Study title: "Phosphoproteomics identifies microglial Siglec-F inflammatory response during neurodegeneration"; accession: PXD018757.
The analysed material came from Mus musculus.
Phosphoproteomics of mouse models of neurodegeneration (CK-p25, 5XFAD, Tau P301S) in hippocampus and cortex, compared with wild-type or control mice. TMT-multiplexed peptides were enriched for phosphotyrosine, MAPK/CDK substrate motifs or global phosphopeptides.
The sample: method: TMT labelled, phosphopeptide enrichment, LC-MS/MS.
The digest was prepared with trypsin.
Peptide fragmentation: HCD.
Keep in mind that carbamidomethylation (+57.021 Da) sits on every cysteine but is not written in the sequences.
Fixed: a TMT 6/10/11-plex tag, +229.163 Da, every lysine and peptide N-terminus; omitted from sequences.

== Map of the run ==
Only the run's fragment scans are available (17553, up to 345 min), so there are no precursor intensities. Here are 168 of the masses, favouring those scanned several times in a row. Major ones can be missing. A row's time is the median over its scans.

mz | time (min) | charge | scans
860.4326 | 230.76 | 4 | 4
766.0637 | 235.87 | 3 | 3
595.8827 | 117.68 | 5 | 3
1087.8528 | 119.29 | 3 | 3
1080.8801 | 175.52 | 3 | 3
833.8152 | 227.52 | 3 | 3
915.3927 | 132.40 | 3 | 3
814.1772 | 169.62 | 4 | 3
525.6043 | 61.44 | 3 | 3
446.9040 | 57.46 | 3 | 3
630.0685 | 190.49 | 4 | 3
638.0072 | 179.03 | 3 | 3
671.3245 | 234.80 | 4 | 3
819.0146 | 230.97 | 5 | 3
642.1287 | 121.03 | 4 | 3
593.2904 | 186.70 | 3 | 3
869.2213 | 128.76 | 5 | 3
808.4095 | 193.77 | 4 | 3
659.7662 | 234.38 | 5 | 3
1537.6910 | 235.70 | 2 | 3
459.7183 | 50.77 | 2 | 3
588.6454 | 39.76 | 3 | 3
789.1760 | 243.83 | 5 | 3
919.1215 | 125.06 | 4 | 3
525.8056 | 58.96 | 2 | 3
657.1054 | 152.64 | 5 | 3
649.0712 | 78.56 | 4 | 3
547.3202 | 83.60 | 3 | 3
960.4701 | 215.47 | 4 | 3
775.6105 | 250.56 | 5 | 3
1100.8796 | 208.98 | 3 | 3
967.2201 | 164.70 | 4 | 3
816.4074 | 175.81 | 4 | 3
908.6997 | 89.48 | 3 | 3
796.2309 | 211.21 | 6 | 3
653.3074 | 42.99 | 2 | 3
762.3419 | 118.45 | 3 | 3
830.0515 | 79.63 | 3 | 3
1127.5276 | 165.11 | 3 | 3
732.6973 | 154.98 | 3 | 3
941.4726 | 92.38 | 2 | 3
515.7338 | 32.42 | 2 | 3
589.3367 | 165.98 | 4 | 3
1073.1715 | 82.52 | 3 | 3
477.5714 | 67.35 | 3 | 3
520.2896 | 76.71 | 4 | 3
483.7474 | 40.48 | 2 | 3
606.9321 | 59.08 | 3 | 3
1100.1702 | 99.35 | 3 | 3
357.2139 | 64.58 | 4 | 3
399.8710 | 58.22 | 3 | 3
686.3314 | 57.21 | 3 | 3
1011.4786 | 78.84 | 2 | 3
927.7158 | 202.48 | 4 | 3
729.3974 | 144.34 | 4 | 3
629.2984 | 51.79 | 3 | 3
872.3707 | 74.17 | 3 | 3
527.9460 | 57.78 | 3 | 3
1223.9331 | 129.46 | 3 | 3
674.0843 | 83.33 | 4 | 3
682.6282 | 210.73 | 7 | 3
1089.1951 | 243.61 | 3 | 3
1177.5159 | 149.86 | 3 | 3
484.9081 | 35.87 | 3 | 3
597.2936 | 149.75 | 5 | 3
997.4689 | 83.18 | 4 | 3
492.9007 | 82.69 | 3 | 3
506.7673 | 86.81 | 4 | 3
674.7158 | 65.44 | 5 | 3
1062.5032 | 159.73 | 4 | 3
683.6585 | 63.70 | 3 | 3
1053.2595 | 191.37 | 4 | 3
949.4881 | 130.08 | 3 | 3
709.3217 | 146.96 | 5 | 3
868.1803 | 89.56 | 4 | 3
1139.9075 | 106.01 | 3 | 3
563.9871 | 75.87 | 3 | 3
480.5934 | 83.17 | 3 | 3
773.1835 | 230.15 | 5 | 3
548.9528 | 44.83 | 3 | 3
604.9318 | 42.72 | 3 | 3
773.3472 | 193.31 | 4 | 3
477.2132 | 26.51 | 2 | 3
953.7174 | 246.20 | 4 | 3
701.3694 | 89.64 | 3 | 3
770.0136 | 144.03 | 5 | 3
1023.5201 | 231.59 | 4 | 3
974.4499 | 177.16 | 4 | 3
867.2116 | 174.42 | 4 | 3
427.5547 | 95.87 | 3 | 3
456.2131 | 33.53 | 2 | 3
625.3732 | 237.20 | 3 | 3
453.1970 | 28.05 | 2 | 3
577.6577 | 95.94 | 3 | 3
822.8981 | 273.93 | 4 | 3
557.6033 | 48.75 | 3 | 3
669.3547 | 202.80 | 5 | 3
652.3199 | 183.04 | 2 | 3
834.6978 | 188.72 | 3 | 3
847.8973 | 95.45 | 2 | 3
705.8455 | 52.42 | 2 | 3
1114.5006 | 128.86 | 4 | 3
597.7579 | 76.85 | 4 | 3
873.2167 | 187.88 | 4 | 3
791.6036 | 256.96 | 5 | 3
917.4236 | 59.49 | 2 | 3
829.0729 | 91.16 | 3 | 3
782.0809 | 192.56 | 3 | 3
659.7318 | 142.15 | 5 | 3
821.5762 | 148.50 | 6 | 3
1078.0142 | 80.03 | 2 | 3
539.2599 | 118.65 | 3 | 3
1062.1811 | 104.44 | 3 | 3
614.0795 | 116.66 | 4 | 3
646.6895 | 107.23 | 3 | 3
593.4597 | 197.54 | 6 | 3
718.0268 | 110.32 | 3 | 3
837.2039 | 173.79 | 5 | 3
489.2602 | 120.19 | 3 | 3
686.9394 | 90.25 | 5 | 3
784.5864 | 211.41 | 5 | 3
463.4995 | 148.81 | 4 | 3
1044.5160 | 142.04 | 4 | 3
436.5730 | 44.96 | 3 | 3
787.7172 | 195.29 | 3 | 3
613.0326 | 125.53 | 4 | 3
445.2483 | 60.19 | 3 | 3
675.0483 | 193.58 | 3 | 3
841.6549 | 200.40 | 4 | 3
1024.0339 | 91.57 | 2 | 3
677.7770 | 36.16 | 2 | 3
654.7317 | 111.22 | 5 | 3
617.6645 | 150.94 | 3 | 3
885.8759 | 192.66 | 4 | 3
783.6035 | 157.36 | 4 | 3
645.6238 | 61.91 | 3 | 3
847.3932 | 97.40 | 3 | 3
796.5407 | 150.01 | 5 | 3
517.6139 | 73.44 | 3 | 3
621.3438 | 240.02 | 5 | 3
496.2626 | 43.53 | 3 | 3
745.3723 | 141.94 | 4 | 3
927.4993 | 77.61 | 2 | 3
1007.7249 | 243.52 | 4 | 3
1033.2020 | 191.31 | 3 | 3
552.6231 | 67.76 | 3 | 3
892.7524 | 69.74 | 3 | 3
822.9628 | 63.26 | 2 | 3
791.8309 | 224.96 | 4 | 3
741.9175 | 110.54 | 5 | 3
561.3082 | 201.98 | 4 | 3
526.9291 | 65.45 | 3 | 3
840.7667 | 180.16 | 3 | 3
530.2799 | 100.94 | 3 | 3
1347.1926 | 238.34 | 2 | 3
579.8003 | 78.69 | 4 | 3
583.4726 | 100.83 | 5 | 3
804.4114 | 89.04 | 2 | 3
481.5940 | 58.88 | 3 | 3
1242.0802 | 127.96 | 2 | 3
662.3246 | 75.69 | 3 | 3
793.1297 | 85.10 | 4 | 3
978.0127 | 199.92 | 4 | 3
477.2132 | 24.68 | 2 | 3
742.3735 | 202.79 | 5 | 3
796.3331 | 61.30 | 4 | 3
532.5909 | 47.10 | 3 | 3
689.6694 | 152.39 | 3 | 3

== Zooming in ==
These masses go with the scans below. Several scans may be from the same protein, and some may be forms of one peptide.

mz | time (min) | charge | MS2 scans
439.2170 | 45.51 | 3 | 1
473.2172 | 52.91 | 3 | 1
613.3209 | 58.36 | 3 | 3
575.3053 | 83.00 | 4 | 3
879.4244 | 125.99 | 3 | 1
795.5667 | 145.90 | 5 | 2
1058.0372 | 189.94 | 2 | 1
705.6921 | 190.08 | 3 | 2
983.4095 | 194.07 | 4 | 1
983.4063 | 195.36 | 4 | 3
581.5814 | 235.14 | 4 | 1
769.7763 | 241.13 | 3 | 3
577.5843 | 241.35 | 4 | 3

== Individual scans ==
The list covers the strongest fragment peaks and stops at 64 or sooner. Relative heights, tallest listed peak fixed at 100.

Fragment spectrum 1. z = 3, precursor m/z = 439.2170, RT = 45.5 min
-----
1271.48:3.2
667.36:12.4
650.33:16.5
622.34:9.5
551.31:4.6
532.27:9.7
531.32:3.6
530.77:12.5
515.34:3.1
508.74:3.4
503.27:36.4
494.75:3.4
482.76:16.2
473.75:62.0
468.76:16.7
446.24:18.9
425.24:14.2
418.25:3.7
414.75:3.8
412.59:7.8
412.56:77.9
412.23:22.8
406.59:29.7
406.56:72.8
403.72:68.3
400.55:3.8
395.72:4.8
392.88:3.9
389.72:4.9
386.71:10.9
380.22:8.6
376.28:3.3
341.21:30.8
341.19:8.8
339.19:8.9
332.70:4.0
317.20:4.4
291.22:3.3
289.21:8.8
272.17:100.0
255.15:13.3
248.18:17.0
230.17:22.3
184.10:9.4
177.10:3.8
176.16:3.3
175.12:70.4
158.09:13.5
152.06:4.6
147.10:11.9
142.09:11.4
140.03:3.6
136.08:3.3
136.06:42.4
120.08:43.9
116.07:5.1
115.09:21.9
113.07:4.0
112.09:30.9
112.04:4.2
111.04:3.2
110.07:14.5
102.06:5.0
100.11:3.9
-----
Peak assignments: {"175.12": "y1", "272.17": "y2", "317.20": "b1", "446.24": "b2", "503.27": "b3", "650.33": "b4", "403.72": "b5²⁺", "158.09": "y1-NH3", "255.15": "y2-NH3", "341.19": "y3-H3PO4", "412.23": "y4-H3PO4", "386.71": "y7-H3PO4²⁺", "473.75": "b7-H3PO4²⁺", "289.21": "a1", "418.25": "a2", "622.34": "a4", "406.56": "precursor-H3PO4³⁺", "102.06": "imm E", "112.09": "imm R-NH3", "120.08": "imm F", "230.17": "whole tag"}
Likeliest peptide: SEGFRAS[Phospho]PR (0.99)

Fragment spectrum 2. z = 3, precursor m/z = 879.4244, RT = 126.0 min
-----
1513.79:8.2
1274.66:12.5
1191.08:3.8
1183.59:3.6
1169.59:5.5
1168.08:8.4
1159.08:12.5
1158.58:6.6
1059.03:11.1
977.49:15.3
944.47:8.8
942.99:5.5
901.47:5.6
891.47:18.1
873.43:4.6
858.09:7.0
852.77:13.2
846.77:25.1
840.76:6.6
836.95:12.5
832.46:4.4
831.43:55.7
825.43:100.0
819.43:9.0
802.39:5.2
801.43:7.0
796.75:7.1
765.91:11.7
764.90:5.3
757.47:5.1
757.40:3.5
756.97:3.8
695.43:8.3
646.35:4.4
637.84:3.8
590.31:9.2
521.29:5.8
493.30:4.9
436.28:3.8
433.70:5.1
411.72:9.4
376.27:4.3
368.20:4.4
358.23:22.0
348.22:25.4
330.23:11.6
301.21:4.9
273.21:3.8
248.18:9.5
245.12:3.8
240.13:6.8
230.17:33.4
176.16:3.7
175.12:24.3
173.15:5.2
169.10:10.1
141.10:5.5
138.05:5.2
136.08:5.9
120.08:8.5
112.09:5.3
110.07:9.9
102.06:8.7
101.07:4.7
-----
Peak assignments: {"175.12": "y1", "891.47": "y8", "646.35": "y11²⁺", "765.91": "y14²⁺", "801.43": "y15²⁺", "836.95": "y16²⁺", "901.47": "y17²⁺", "358.23": "b1", "521.29": "b2", "245.12": "y2-NH3", "1274.66": "y11-NH3", "637.84": "y11-NH3²⁺", "1513.79": "y14-NH3", "757.40": "y14-NH3²⁺", "590.31": "b3-H3PO4", "330.23": "a1", "493.30": "a2", "846.77": "precursor-H3PO4³⁺", "858.09": "precursor-CH4SO³⁺", "240.13": "internal AAP", "101.07": "imm Q", "102.06": "imm E", "112.09": "imm R-NH3", "120.08": "imm F", "136.08": "imm Y", "230.17": "whole tag"}
Likeliest peptide: QYS[Phospho]M[Oxidation]EAAPAAPFRPSQGFLSR (0.99)

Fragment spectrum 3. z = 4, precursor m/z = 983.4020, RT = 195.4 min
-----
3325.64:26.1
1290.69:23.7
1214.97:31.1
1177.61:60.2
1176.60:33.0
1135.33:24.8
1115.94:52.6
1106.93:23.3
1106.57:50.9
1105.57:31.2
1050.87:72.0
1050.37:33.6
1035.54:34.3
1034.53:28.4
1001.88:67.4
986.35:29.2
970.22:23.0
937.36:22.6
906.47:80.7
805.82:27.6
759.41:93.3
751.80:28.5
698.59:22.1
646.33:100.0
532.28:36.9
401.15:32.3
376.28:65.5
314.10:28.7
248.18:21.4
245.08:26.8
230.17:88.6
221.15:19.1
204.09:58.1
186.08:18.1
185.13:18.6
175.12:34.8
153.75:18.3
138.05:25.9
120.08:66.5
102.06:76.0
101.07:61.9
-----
Peak assignments: {"175.12": "y1", "532.28": "y5", "646.33": "y6", "759.41": "y7", "906.47": "y8", "1034.53": "y9", "1105.57": "y10", "1176.60": "y11", "751.80": "b11-H3PO4²⁺", "1050.37": "b16-H3PO4²⁺", "1106.93": "b17-H3PO4²⁺", "101.07": "imm Q", "102.06": "imm E", "120.08": "imm F", "230.17": "whole tag", "1035.54": "y9 isotope", "1050.87": "b16-H3PO4²⁺ isotope"}
Likeliest peptide: VREDDEDS[Phospho]DDDGS[Phospho]DEEIDESLAAQFLNSGNVR (0.85); or VREDDEDS[Phospho]DDDGSDEEIDES[Phospho]LAAQFLNSGNVR (0.05)
The doubt is over which residue is modified.

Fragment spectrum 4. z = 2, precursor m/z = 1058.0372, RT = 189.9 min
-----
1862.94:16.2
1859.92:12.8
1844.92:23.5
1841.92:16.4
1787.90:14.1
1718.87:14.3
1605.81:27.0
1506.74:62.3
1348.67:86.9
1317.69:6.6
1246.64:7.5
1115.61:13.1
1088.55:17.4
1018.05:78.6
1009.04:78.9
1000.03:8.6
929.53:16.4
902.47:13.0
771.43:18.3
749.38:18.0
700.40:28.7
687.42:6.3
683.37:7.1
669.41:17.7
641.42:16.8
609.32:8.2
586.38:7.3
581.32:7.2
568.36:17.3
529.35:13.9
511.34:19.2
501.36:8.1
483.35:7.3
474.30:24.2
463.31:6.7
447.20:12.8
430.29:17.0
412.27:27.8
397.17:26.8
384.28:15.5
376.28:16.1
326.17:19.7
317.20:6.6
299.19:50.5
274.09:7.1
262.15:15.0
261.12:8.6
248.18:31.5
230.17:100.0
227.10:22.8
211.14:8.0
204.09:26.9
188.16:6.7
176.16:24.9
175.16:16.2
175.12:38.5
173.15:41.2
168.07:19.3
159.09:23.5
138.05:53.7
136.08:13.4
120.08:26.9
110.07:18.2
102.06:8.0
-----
Peak assignments: {"175.12": "y1", "262.15": "y2", "474.30": "y4", "700.40": "y6", "771.43": "y7", "902.47": "y8", "1088.55": "y9", "1348.67": "y11", "1506.74": "y13", "1605.81": "y14", "397.17": "b1", "609.32": "b3", "683.37": "y6-NH3", "412.27": "b2-H3PO4", "511.34": "b3-H3PO4", "568.36": "b4-H3PO4", "669.41": "b5-H3PO4", "749.38": "b5-H2O", "929.53": "b7-H3PO4", "1115.61": "b8-H3PO4", "1246.64": "b9-H3PO4", "1317.69": "b10-H3PO4", "581.32": "a3", "1009.04": "precursor-H3PO4²⁺", "227.10": "internal PE", "261.12": "internal PY", "326.17": "internal PEV", "447.20": "internal PYW", "102.06": "imm E", "136.08": "imm Y", "159.09": "imm W", "230.17": "whole tag"}
Likeliest peptide: S[Phospho]LVGTPYWMAPEVISR (0.99)

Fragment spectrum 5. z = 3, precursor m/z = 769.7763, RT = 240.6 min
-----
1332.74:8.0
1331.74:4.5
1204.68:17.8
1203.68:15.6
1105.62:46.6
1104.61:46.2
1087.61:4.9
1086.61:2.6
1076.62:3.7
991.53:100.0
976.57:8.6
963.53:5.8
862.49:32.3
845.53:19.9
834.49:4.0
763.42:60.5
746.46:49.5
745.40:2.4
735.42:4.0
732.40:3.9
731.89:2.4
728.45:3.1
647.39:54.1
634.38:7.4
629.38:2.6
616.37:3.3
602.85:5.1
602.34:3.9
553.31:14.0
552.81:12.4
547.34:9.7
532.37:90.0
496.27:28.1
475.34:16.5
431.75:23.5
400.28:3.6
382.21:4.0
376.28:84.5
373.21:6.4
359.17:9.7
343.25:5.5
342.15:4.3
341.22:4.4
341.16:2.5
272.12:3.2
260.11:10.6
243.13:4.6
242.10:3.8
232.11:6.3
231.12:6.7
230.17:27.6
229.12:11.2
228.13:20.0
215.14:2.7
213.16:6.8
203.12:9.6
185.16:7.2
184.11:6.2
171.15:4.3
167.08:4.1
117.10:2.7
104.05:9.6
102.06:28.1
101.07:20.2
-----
Peak assignments: {"376.28": "y1", "475.34": "y2", "532.37": "y3", "647.39": "y4", "746.46": "y5", "845.53": "y6", "976.57": "y7", "343.25": "b1", "400.28": "b2", "547.34": "b3", "634.38": "b4", "763.42": "b5", "862.49": "b6", "991.53": "b7", "1104.61": "b8", "1203.68": "b9", "1331.74": "b10", "629.38": "y4-H2O", "728.45": "y5-H2O", "1087.61": "y8-NH3", "616.37": "b4-H2O", "745.40": "b5-H2O", "1086.61": "b8-H2O", "735.42": "a5", "834.49": "a6", "963.53": "a7", "1076.62": "a8", "185.16": "internal LV-CO", "203.12": "internal MV-CO", "213.16": "internal LV", "215.14": "internal EL-CO", "228.13": "internal VQ", "229.12": "internal EV", "231.12": "internal MV", "232.11": "internal QM-CO", "243.13": "internal EL", "260.11": "internal QM", "272.12": "internal VDG", "341.22": "internal LVQ", "359.17": "internal VQM", "101.07": "imm Q", "102.06": "imm E", "104.05": "imm M", "230.17": "whole tag", "1105.62": "b8 isotope", "1204.68": "b9 isotope"}
Likeliest peptide: LGFSEVELVQMVVDGVK (0.99)

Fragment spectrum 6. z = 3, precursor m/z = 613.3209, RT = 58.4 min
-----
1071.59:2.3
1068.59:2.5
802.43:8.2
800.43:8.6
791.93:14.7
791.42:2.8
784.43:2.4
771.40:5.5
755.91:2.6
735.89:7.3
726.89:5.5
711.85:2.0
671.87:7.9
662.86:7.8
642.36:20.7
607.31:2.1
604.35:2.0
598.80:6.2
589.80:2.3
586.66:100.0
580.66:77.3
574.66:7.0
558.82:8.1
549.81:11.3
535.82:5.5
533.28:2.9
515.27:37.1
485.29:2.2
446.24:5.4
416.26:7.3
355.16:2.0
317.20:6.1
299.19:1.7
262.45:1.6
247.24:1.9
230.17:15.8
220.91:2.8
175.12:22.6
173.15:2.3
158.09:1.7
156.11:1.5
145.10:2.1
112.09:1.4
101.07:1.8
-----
Peak assignments: {"175.12": "y1", "416.26": "y3", "642.36": "y5", "771.40": "y6", "317.20": "b1", "446.24": "b2", "598.80": "b6²⁺", "711.85": "b8²⁺", "158.09": "y1-NH3", "604.35": "y8-H2O²⁺", "515.27": "b3-H3PO4", "485.29": "b5-H3PO4²⁺", "549.81": "b6-H3PO4²⁺", "589.80": "b6-H2O²⁺", "662.86": "b8-H3PO4²⁺", "726.89": "b9-H3PO4²⁺", "580.66": "precursor-H3PO4³⁺", "607.31": "precursor-H2O³⁺", "355.16": "internal PEQ", "101.07": "imm Q", "112.09": "imm R-NH3", "230.17": "whole tag"}
Likeliest peptide: SES[Phospho]PKEPEQLR (0.99)

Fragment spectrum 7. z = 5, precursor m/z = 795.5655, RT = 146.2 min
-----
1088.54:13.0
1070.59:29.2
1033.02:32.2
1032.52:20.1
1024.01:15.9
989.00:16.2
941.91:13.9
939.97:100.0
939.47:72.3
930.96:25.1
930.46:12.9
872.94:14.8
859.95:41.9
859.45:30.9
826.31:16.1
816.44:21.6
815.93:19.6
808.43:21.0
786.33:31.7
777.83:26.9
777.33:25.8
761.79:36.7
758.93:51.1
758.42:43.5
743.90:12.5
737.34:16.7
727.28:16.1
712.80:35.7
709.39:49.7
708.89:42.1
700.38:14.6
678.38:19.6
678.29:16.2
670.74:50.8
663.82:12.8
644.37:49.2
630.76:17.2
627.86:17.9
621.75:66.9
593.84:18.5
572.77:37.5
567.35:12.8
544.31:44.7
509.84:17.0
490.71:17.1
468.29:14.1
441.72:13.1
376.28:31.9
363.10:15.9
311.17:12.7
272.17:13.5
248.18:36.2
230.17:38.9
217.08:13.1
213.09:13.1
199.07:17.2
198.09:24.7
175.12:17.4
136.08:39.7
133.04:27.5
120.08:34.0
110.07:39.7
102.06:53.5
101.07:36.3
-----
Peak assignments: {"175.12": "y1", "272.17": "y2", "468.29": "y4", "544.31": "y9²⁺", "593.84": "y10²⁺", "644.37": "y11²⁺", "708.89": "y12²⁺", "758.42": "y13²⁺", "815.93": "y14²⁺", "859.45": "y15²⁺", "939.47": "y16²⁺", "989.00": "y17²⁺", "1032.52": "y18²⁺", "670.74": "b9²⁺", "727.28": "b10²⁺", "1070.59": "y9-NH3", "700.38": "y12-NH3²⁺", "930.46": "y16-H2O²⁺", "930.96": "y16-NH3²⁺", "490.71": "b7-H3PO4²⁺", "621.75": "b9-H3PO4²⁺", "678.29": "b10-H3PO4²⁺", "761.79": "b11-H2O²⁺", "786.33": "b12-H3PO4²⁺", "826.31": "b12-H2O²⁺", "199.07": "internal SE-H2O", "217.08": "internal SE", "363.10": "internal CSD", "101.07": "imm Q", "102.06": "imm E", "110.07": "imm H", "120.08": "imm F", "133.04": "imm C(cam)", "230.17": "whole tag", "709.39": "y12²⁺ isotope", "758.93": "y13²⁺ isotope", "816.44": "y14²⁺ isotope", "859.95": "y15²⁺ isotope", "939.97": "y16²⁺ isotope", "1033.02": "y18²⁺ isotope"}
Likeliest peptide: RGS[Phospho]DAS[Phospho]DFDISEIQSVCSDVETVPQTHRPVPR (0.99)

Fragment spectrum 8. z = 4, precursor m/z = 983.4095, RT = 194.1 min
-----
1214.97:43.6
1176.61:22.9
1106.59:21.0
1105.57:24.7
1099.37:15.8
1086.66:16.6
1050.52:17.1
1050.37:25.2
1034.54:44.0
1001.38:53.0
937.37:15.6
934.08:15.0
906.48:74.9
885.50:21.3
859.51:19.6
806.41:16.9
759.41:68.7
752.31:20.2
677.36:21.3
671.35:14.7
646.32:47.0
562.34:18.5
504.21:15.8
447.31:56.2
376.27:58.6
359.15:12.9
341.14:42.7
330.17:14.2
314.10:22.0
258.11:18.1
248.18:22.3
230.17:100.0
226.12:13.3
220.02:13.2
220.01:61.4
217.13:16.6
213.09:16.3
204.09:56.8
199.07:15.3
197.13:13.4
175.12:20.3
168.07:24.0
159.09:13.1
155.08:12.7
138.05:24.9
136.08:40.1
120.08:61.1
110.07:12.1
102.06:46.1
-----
Same precursor as scan 3. The peaks in common include scan 3's y1, y6, y7, y8, y9, y10 and y11.
Peak assignments: {"175.12": "y1", "646.32": "y6", "759.41": "y7", "906.48": "y8", "1034.54": "y9", "1105.57": "y10", "1176.61": "y11", "1099.37": "b16²⁺", "1050.37": "b16-H3PO4²⁺", "330.17": "internal ESL", "102.06": "imm E", "120.08": "imm F", "230.17": "whole tag"}
Likeliest peptide: VREDDEDS[Phospho]DDDGS[Phospho]DEEIDESLAAQFLNSGNVR (0.85)

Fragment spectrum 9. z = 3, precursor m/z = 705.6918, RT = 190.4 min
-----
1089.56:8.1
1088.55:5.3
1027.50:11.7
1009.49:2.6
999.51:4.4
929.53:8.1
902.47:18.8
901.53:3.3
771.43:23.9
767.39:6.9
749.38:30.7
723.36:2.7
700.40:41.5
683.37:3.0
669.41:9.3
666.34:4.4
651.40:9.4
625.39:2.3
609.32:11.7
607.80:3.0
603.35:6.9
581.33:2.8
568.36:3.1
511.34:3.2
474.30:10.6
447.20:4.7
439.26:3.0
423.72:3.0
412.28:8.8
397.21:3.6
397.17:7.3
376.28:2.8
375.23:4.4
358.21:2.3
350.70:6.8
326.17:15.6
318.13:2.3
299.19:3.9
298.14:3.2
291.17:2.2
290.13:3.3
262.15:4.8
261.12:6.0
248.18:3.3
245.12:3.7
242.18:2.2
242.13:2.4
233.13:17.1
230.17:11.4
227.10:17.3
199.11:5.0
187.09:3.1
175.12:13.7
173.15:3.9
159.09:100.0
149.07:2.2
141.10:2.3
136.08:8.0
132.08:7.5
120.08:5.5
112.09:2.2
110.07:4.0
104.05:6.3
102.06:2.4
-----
Same neutral mass as scan 4, in a different charge state and at about the same time. Shared peaks include scan 4's b3, y1, y2, y4, y6, y7, y8 and y9.
Peak assignments: {"175.12": "y1", "262.15": "y2", "375.23": "y3", "474.30": "y4", "603.35": "y5", "700.40": "y6", "350.70": "y6²⁺", "771.43": "y7", "902.47": "y8", "1088.55": "y9", "397.17": "b1", "609.32": "b3", "666.34": "b4", "767.39": "b5", "1027.50": "b7", "245.12": "y2-NH3", "358.21": "y3-NH3", "683.37": "y6-NH3", "412.28": "b2-H3PO4", "511.34": "b3-H3PO4", "568.36": "b4-H3PO4", "669.41": "b5-H3PO4", "749.38": "b5-H2O", "929.53": "b7-H3PO4", "1009.49": "b7-H2O", "581.33": "a3", "999.51": "a7", "199.11": "internal TP", "227.10": "internal PE", "233.13": "internal PY-CO", "261.12": "internal PY", "290.13": "internal WM-CO", "298.14": "internal APE", "318.13": "internal WM", "326.17": "internal PEV", "397.21": "internal APEV", "439.26": "internal PEVI", "447.20": "internal PYW", "102.06": "imm E", "104.05": "imm M", "112.09": "imm R-NH3", "136.08": "imm Y", "159.09": "imm W", "230.17": "whole tag"}
Likeliest peptide: S[Phospho]LVGTPYWMAPEVISR (0.99)

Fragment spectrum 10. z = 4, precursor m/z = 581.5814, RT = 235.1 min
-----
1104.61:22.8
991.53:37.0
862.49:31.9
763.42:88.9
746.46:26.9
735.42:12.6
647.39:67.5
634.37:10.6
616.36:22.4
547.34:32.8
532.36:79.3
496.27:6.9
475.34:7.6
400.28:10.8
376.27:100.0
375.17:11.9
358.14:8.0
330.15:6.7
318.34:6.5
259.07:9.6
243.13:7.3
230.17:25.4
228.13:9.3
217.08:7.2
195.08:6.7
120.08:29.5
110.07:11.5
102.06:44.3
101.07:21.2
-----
Relative to scan 5, the neutral mass is about 15.99 Da heavier. Recurring here: scan 5's b6, b7, b8, y1, y2, y3, y4 and y5.
Peak assignments: {"376.27": "y1", "475.34": "y2", "532.36": "y3", "647.39": "y4", "746.46": "y5", "400.28": "b2", "547.34": "b3", "634.37": "b4", "763.42": "b5", "862.49": "b6", "991.53": "b7", "1104.61": "b8", "616.36": "b4-H2O", "735.42": "a5", "217.08": "internal SE", "228.13": "internal VQ", "243.13": "internal EL", "375.17": "internal VQM[Oxidation]", "101.07": "imm Q", "102.06": "imm E", "120.08": "imm F", "230.17": "whole tag"}
Likeliest peptide: LGFSEVELVQM[Oxidation]VVDGVK (0.99)

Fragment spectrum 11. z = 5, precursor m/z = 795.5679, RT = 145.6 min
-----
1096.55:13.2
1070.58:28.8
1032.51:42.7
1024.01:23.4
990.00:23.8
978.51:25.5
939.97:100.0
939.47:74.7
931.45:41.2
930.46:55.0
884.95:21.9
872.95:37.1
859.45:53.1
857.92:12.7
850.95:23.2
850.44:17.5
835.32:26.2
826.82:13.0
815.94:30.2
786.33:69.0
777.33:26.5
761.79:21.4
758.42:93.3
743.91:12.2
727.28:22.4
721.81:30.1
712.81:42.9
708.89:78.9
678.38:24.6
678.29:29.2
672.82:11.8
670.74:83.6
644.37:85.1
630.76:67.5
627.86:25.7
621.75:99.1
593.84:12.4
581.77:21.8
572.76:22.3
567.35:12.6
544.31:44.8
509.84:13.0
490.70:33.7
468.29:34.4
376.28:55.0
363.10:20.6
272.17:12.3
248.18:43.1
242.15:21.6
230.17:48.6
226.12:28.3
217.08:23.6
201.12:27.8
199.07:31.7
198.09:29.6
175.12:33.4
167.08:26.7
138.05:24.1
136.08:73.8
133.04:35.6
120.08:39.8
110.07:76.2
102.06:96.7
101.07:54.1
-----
Same precursor as scan 7. The peaks in common include scan 7's y10²⁺, y11²⁺, y12²⁺, y13²⁺, y14²⁺, y15²⁺, y16²⁺ and y18²⁺.
Peak assignments: {"175.12": "y1", "272.17": "y2", "468.29": "y4", "544.31": "y9²⁺", "593.84": "y10²⁺", "644.37": "y11²⁺", "708.89": "y12²⁺", "758.42": "y13²⁺", "815.94": "y14²⁺", "859.45": "y15²⁺", "939.47": "y16²⁺", "1032.51": "y18²⁺", "1096.55": "y19²⁺", "670.74": "b9²⁺", "727.28": "b10²⁺", "835.32": "b12²⁺", "1070.58": "y9-NH3", "850.44": "y15-H2O²⁺", "930.46": "y16-H2O²⁺", "1024.01": "y18-NH3²⁺", "490.70": "b7-H3PO4²⁺", "621.75": "b9-H3PO4²⁺", "678.29": "b10-H3PO4²⁺", "721.81": "b11-H3PO4²⁺", "761.79": "b11-H2O²⁺", "786.33": "b12-H3PO4²⁺", "199.07": "internal SE-H2O", "201.12": "internal IS", "217.08": "internal SE", "226.12": "internal PQ", "242.15": "internal IQ", "363.10": "internal CSD", "101.07": "imm Q", "102.06": "imm E", "110.07": "imm H", "120.08": "imm F", "133.04": "imm C(cam)", "230.17": "whole tag", "850.95": "y15-H2O²⁺ isotope", "939.97": "y16²⁺ isotope"}
Likeliest peptide: RGS[Phospho]DAS[Phospho]DFDISEIQSVCSDVETVPQTHRPVPR (0.98)

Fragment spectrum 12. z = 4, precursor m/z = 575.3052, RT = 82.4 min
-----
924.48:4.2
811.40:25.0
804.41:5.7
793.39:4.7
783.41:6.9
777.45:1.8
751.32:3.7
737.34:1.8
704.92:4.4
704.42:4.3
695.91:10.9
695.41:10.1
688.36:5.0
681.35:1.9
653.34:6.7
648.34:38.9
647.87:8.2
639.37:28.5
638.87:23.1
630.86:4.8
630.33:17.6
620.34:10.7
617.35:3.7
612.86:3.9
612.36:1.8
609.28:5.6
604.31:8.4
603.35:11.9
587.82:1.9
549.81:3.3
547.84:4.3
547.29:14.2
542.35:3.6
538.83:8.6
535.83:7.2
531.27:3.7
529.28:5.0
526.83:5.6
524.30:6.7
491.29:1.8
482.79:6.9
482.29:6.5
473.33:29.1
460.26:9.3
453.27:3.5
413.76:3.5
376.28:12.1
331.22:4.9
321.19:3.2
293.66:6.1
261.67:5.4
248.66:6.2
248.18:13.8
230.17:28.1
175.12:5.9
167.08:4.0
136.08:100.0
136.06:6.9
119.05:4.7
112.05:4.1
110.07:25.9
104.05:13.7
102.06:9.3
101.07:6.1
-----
Peak assignments: {"376.28": "y1", "473.33": "y2", "531.27": "y6²⁺", "587.82": "y7²⁺", "331.22": "b1", "460.26": "b2", "547.29": "b3", "648.34": "b4", "811.40": "b5", "924.48": "b6", "542.35": "y3-H3PO4", "413.76": "y5-H3PO4²⁺", "482.29": "y6-H3PO4²⁺", "538.83": "y7-H3PO4²⁺", "603.35": "y8-H3PO4²⁺", "638.87": "y9-H3PO4²⁺", "695.41": "y10-H3PO4²⁺", "529.28": "b3-H2O", "630.33": "b4-H2O", "793.39": "b5-H2O", "620.34": "a4", "783.41": "a5", "101.07": "imm Q", "102.06": "imm E", "110.07": "imm H", "136.08": "imm Y", "230.17": "whole tag", "482.79": "y6-H3PO4²⁺ isotope", "639.37": "y9-H3PO4²⁺ isotope", "695.91": "y10-H3PO4²⁺ isotope"}
Likeliest peptide: TESTYLAEIHRQS[Phospho]PK (0.99)

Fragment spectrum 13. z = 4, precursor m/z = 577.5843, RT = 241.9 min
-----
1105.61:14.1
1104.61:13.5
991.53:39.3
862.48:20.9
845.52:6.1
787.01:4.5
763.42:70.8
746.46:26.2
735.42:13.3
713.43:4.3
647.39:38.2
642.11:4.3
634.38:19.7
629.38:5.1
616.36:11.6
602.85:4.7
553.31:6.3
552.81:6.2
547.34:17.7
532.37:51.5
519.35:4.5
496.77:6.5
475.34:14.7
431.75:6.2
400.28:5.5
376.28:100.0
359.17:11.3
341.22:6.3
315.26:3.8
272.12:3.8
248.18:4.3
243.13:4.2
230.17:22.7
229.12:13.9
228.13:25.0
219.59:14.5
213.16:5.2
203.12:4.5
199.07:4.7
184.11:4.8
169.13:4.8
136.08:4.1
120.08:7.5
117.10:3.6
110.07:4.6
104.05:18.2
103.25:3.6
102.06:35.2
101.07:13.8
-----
Same neutral mass as scan 5, in a different charge state. The peaks in common include scan 5's b7, b8, y1, y2, y3, y4, y5 and y6.
Peak assignments: {"376.28": "y1", "475.34": "y2", "532.37": "y3", "647.39": "y4", "746.46": "y5", "845.52": "y6", "552.81": "y8²⁺", "400.28": "b2", "547.34": "b3", "634.38": "b4", "763.42": "b5", "862.48": "b6", "991.53": "b7", "1104.61": "b8", "629.38": "y4-H2O", "616.36": "b4-H2O", "315.26": "a1", "519.35": "a3", "735.42": "a5", "213.16": "internal LV", "228.13": "internal VQ", "229.12": "internal EV", "243.13": "internal EL", "272.12": "internal VDG", "341.22": "internal LVQ", "359.17": "internal VQM", "101.07": "imm Q", "102.06": "imm E", "104.05": "imm M", "120.08": "imm F", "230.17": "whole tag", "553.31": "y8²⁺ isotope", "1105.61": "b8 isotope"}
Likeliest peptide: LGFSEVELVQMVVDGVK (0.99)

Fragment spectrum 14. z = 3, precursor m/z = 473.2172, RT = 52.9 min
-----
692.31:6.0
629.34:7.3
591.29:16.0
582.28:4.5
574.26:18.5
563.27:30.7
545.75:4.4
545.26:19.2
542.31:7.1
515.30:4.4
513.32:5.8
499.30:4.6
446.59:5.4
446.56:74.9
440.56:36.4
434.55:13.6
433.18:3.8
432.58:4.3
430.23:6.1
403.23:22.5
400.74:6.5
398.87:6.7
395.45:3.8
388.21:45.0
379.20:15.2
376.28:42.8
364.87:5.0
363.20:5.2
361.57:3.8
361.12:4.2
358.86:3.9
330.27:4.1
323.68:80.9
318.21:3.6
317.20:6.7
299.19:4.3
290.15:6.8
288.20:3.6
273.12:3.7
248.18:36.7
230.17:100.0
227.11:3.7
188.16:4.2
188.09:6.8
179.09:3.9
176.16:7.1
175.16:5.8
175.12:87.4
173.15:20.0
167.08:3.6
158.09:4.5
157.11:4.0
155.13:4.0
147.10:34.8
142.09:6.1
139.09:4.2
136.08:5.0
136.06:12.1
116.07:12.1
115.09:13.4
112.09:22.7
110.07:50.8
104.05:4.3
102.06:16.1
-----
Peak assignments: {"175.12": "y1", "290.15": "y2", "403.23": "y3", "317.20": "b1", "563.27": "b3", "692.31": "b4", "157.11": "y1-H2O", "158.09": "y1-NH3", "273.12": "y2-NH3", "542.31": "y4-NH3", "379.20": "y6-H3PO4²⁺", "430.23": "b2-H2O", "545.26": "b3-H2O", "440.56": "precursor-H3PO4³⁺", "102.06": "imm E", "104.05": "imm M", "112.09": "imm R-NH3", "230.17": "whole tag"}
Likeliest peptide: SMDES[Phospho]RLDR (0.55); or S[Phospho]MDESRLDR (0.45)
The doubt is over which residue is modified.

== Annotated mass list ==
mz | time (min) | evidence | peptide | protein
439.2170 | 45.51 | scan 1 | SEGFRAS[Phospho]PR | Dst
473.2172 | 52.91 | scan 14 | SMDES[Phospho]RLDR (site uncertain) | Syngap1
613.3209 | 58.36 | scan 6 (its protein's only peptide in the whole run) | SES[Phospho]PKEPEQLR | Hnrnpa1 (rests on one peptide)
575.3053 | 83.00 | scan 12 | TESTYLAEIHRQS[Phospho]PK | Gramd1b
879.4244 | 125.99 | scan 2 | QYS[Phospho]M[Oxidation]EAAPAAPFRPSQGFLSR | Syngap1
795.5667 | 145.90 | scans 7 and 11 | RGS[Phospho]DAS[Phospho]DFDISEIQSVCSDVETVPQTHRPVPR | Dst
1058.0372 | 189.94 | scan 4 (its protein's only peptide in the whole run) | S[Phospho]LVGTPYWMAPEVISR | Pak5 (or a close relative) (rests on one peptide)
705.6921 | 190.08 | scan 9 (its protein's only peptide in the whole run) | S[Phospho]LVGTPYWMAPEVISR | Pak5 (or a close relative) (rests on one peptide)
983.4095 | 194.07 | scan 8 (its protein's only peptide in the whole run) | VREDDEDS[Phospho]DDDGS[Phospho]DEEIDESLAAQFLNSGNVR | Trip12 (rests on one peptide)
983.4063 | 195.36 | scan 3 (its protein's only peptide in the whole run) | VREDDEDS[Phospho]DDDGS[Phospho]DEEIDESLAAQFLNSGNVR (site uncertain) | Trip12 (rests on one peptide)
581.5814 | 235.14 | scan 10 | LGFSEVELVQM[Oxidation]VVDGVK | Ckb
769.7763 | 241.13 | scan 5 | LGFSEVELVQMVVDGVK | Ckb
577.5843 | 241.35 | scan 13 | LGFSEVELVQMVVDGVK | Ckb

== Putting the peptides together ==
- Scans 1, 7 and 11: 2 peptides of Dystonin (Dst, S4R1P5). These scans cover residues 71-79 and 7655-7686 of its 7717 residues.
- Scans 2 and 14: 2 peptides of Ras/Rap GTPase-activating protein SynGAP (Syngap1, F6SEU4). These scans cover residues 115-135 and 1183-1191 of its 1340 residues.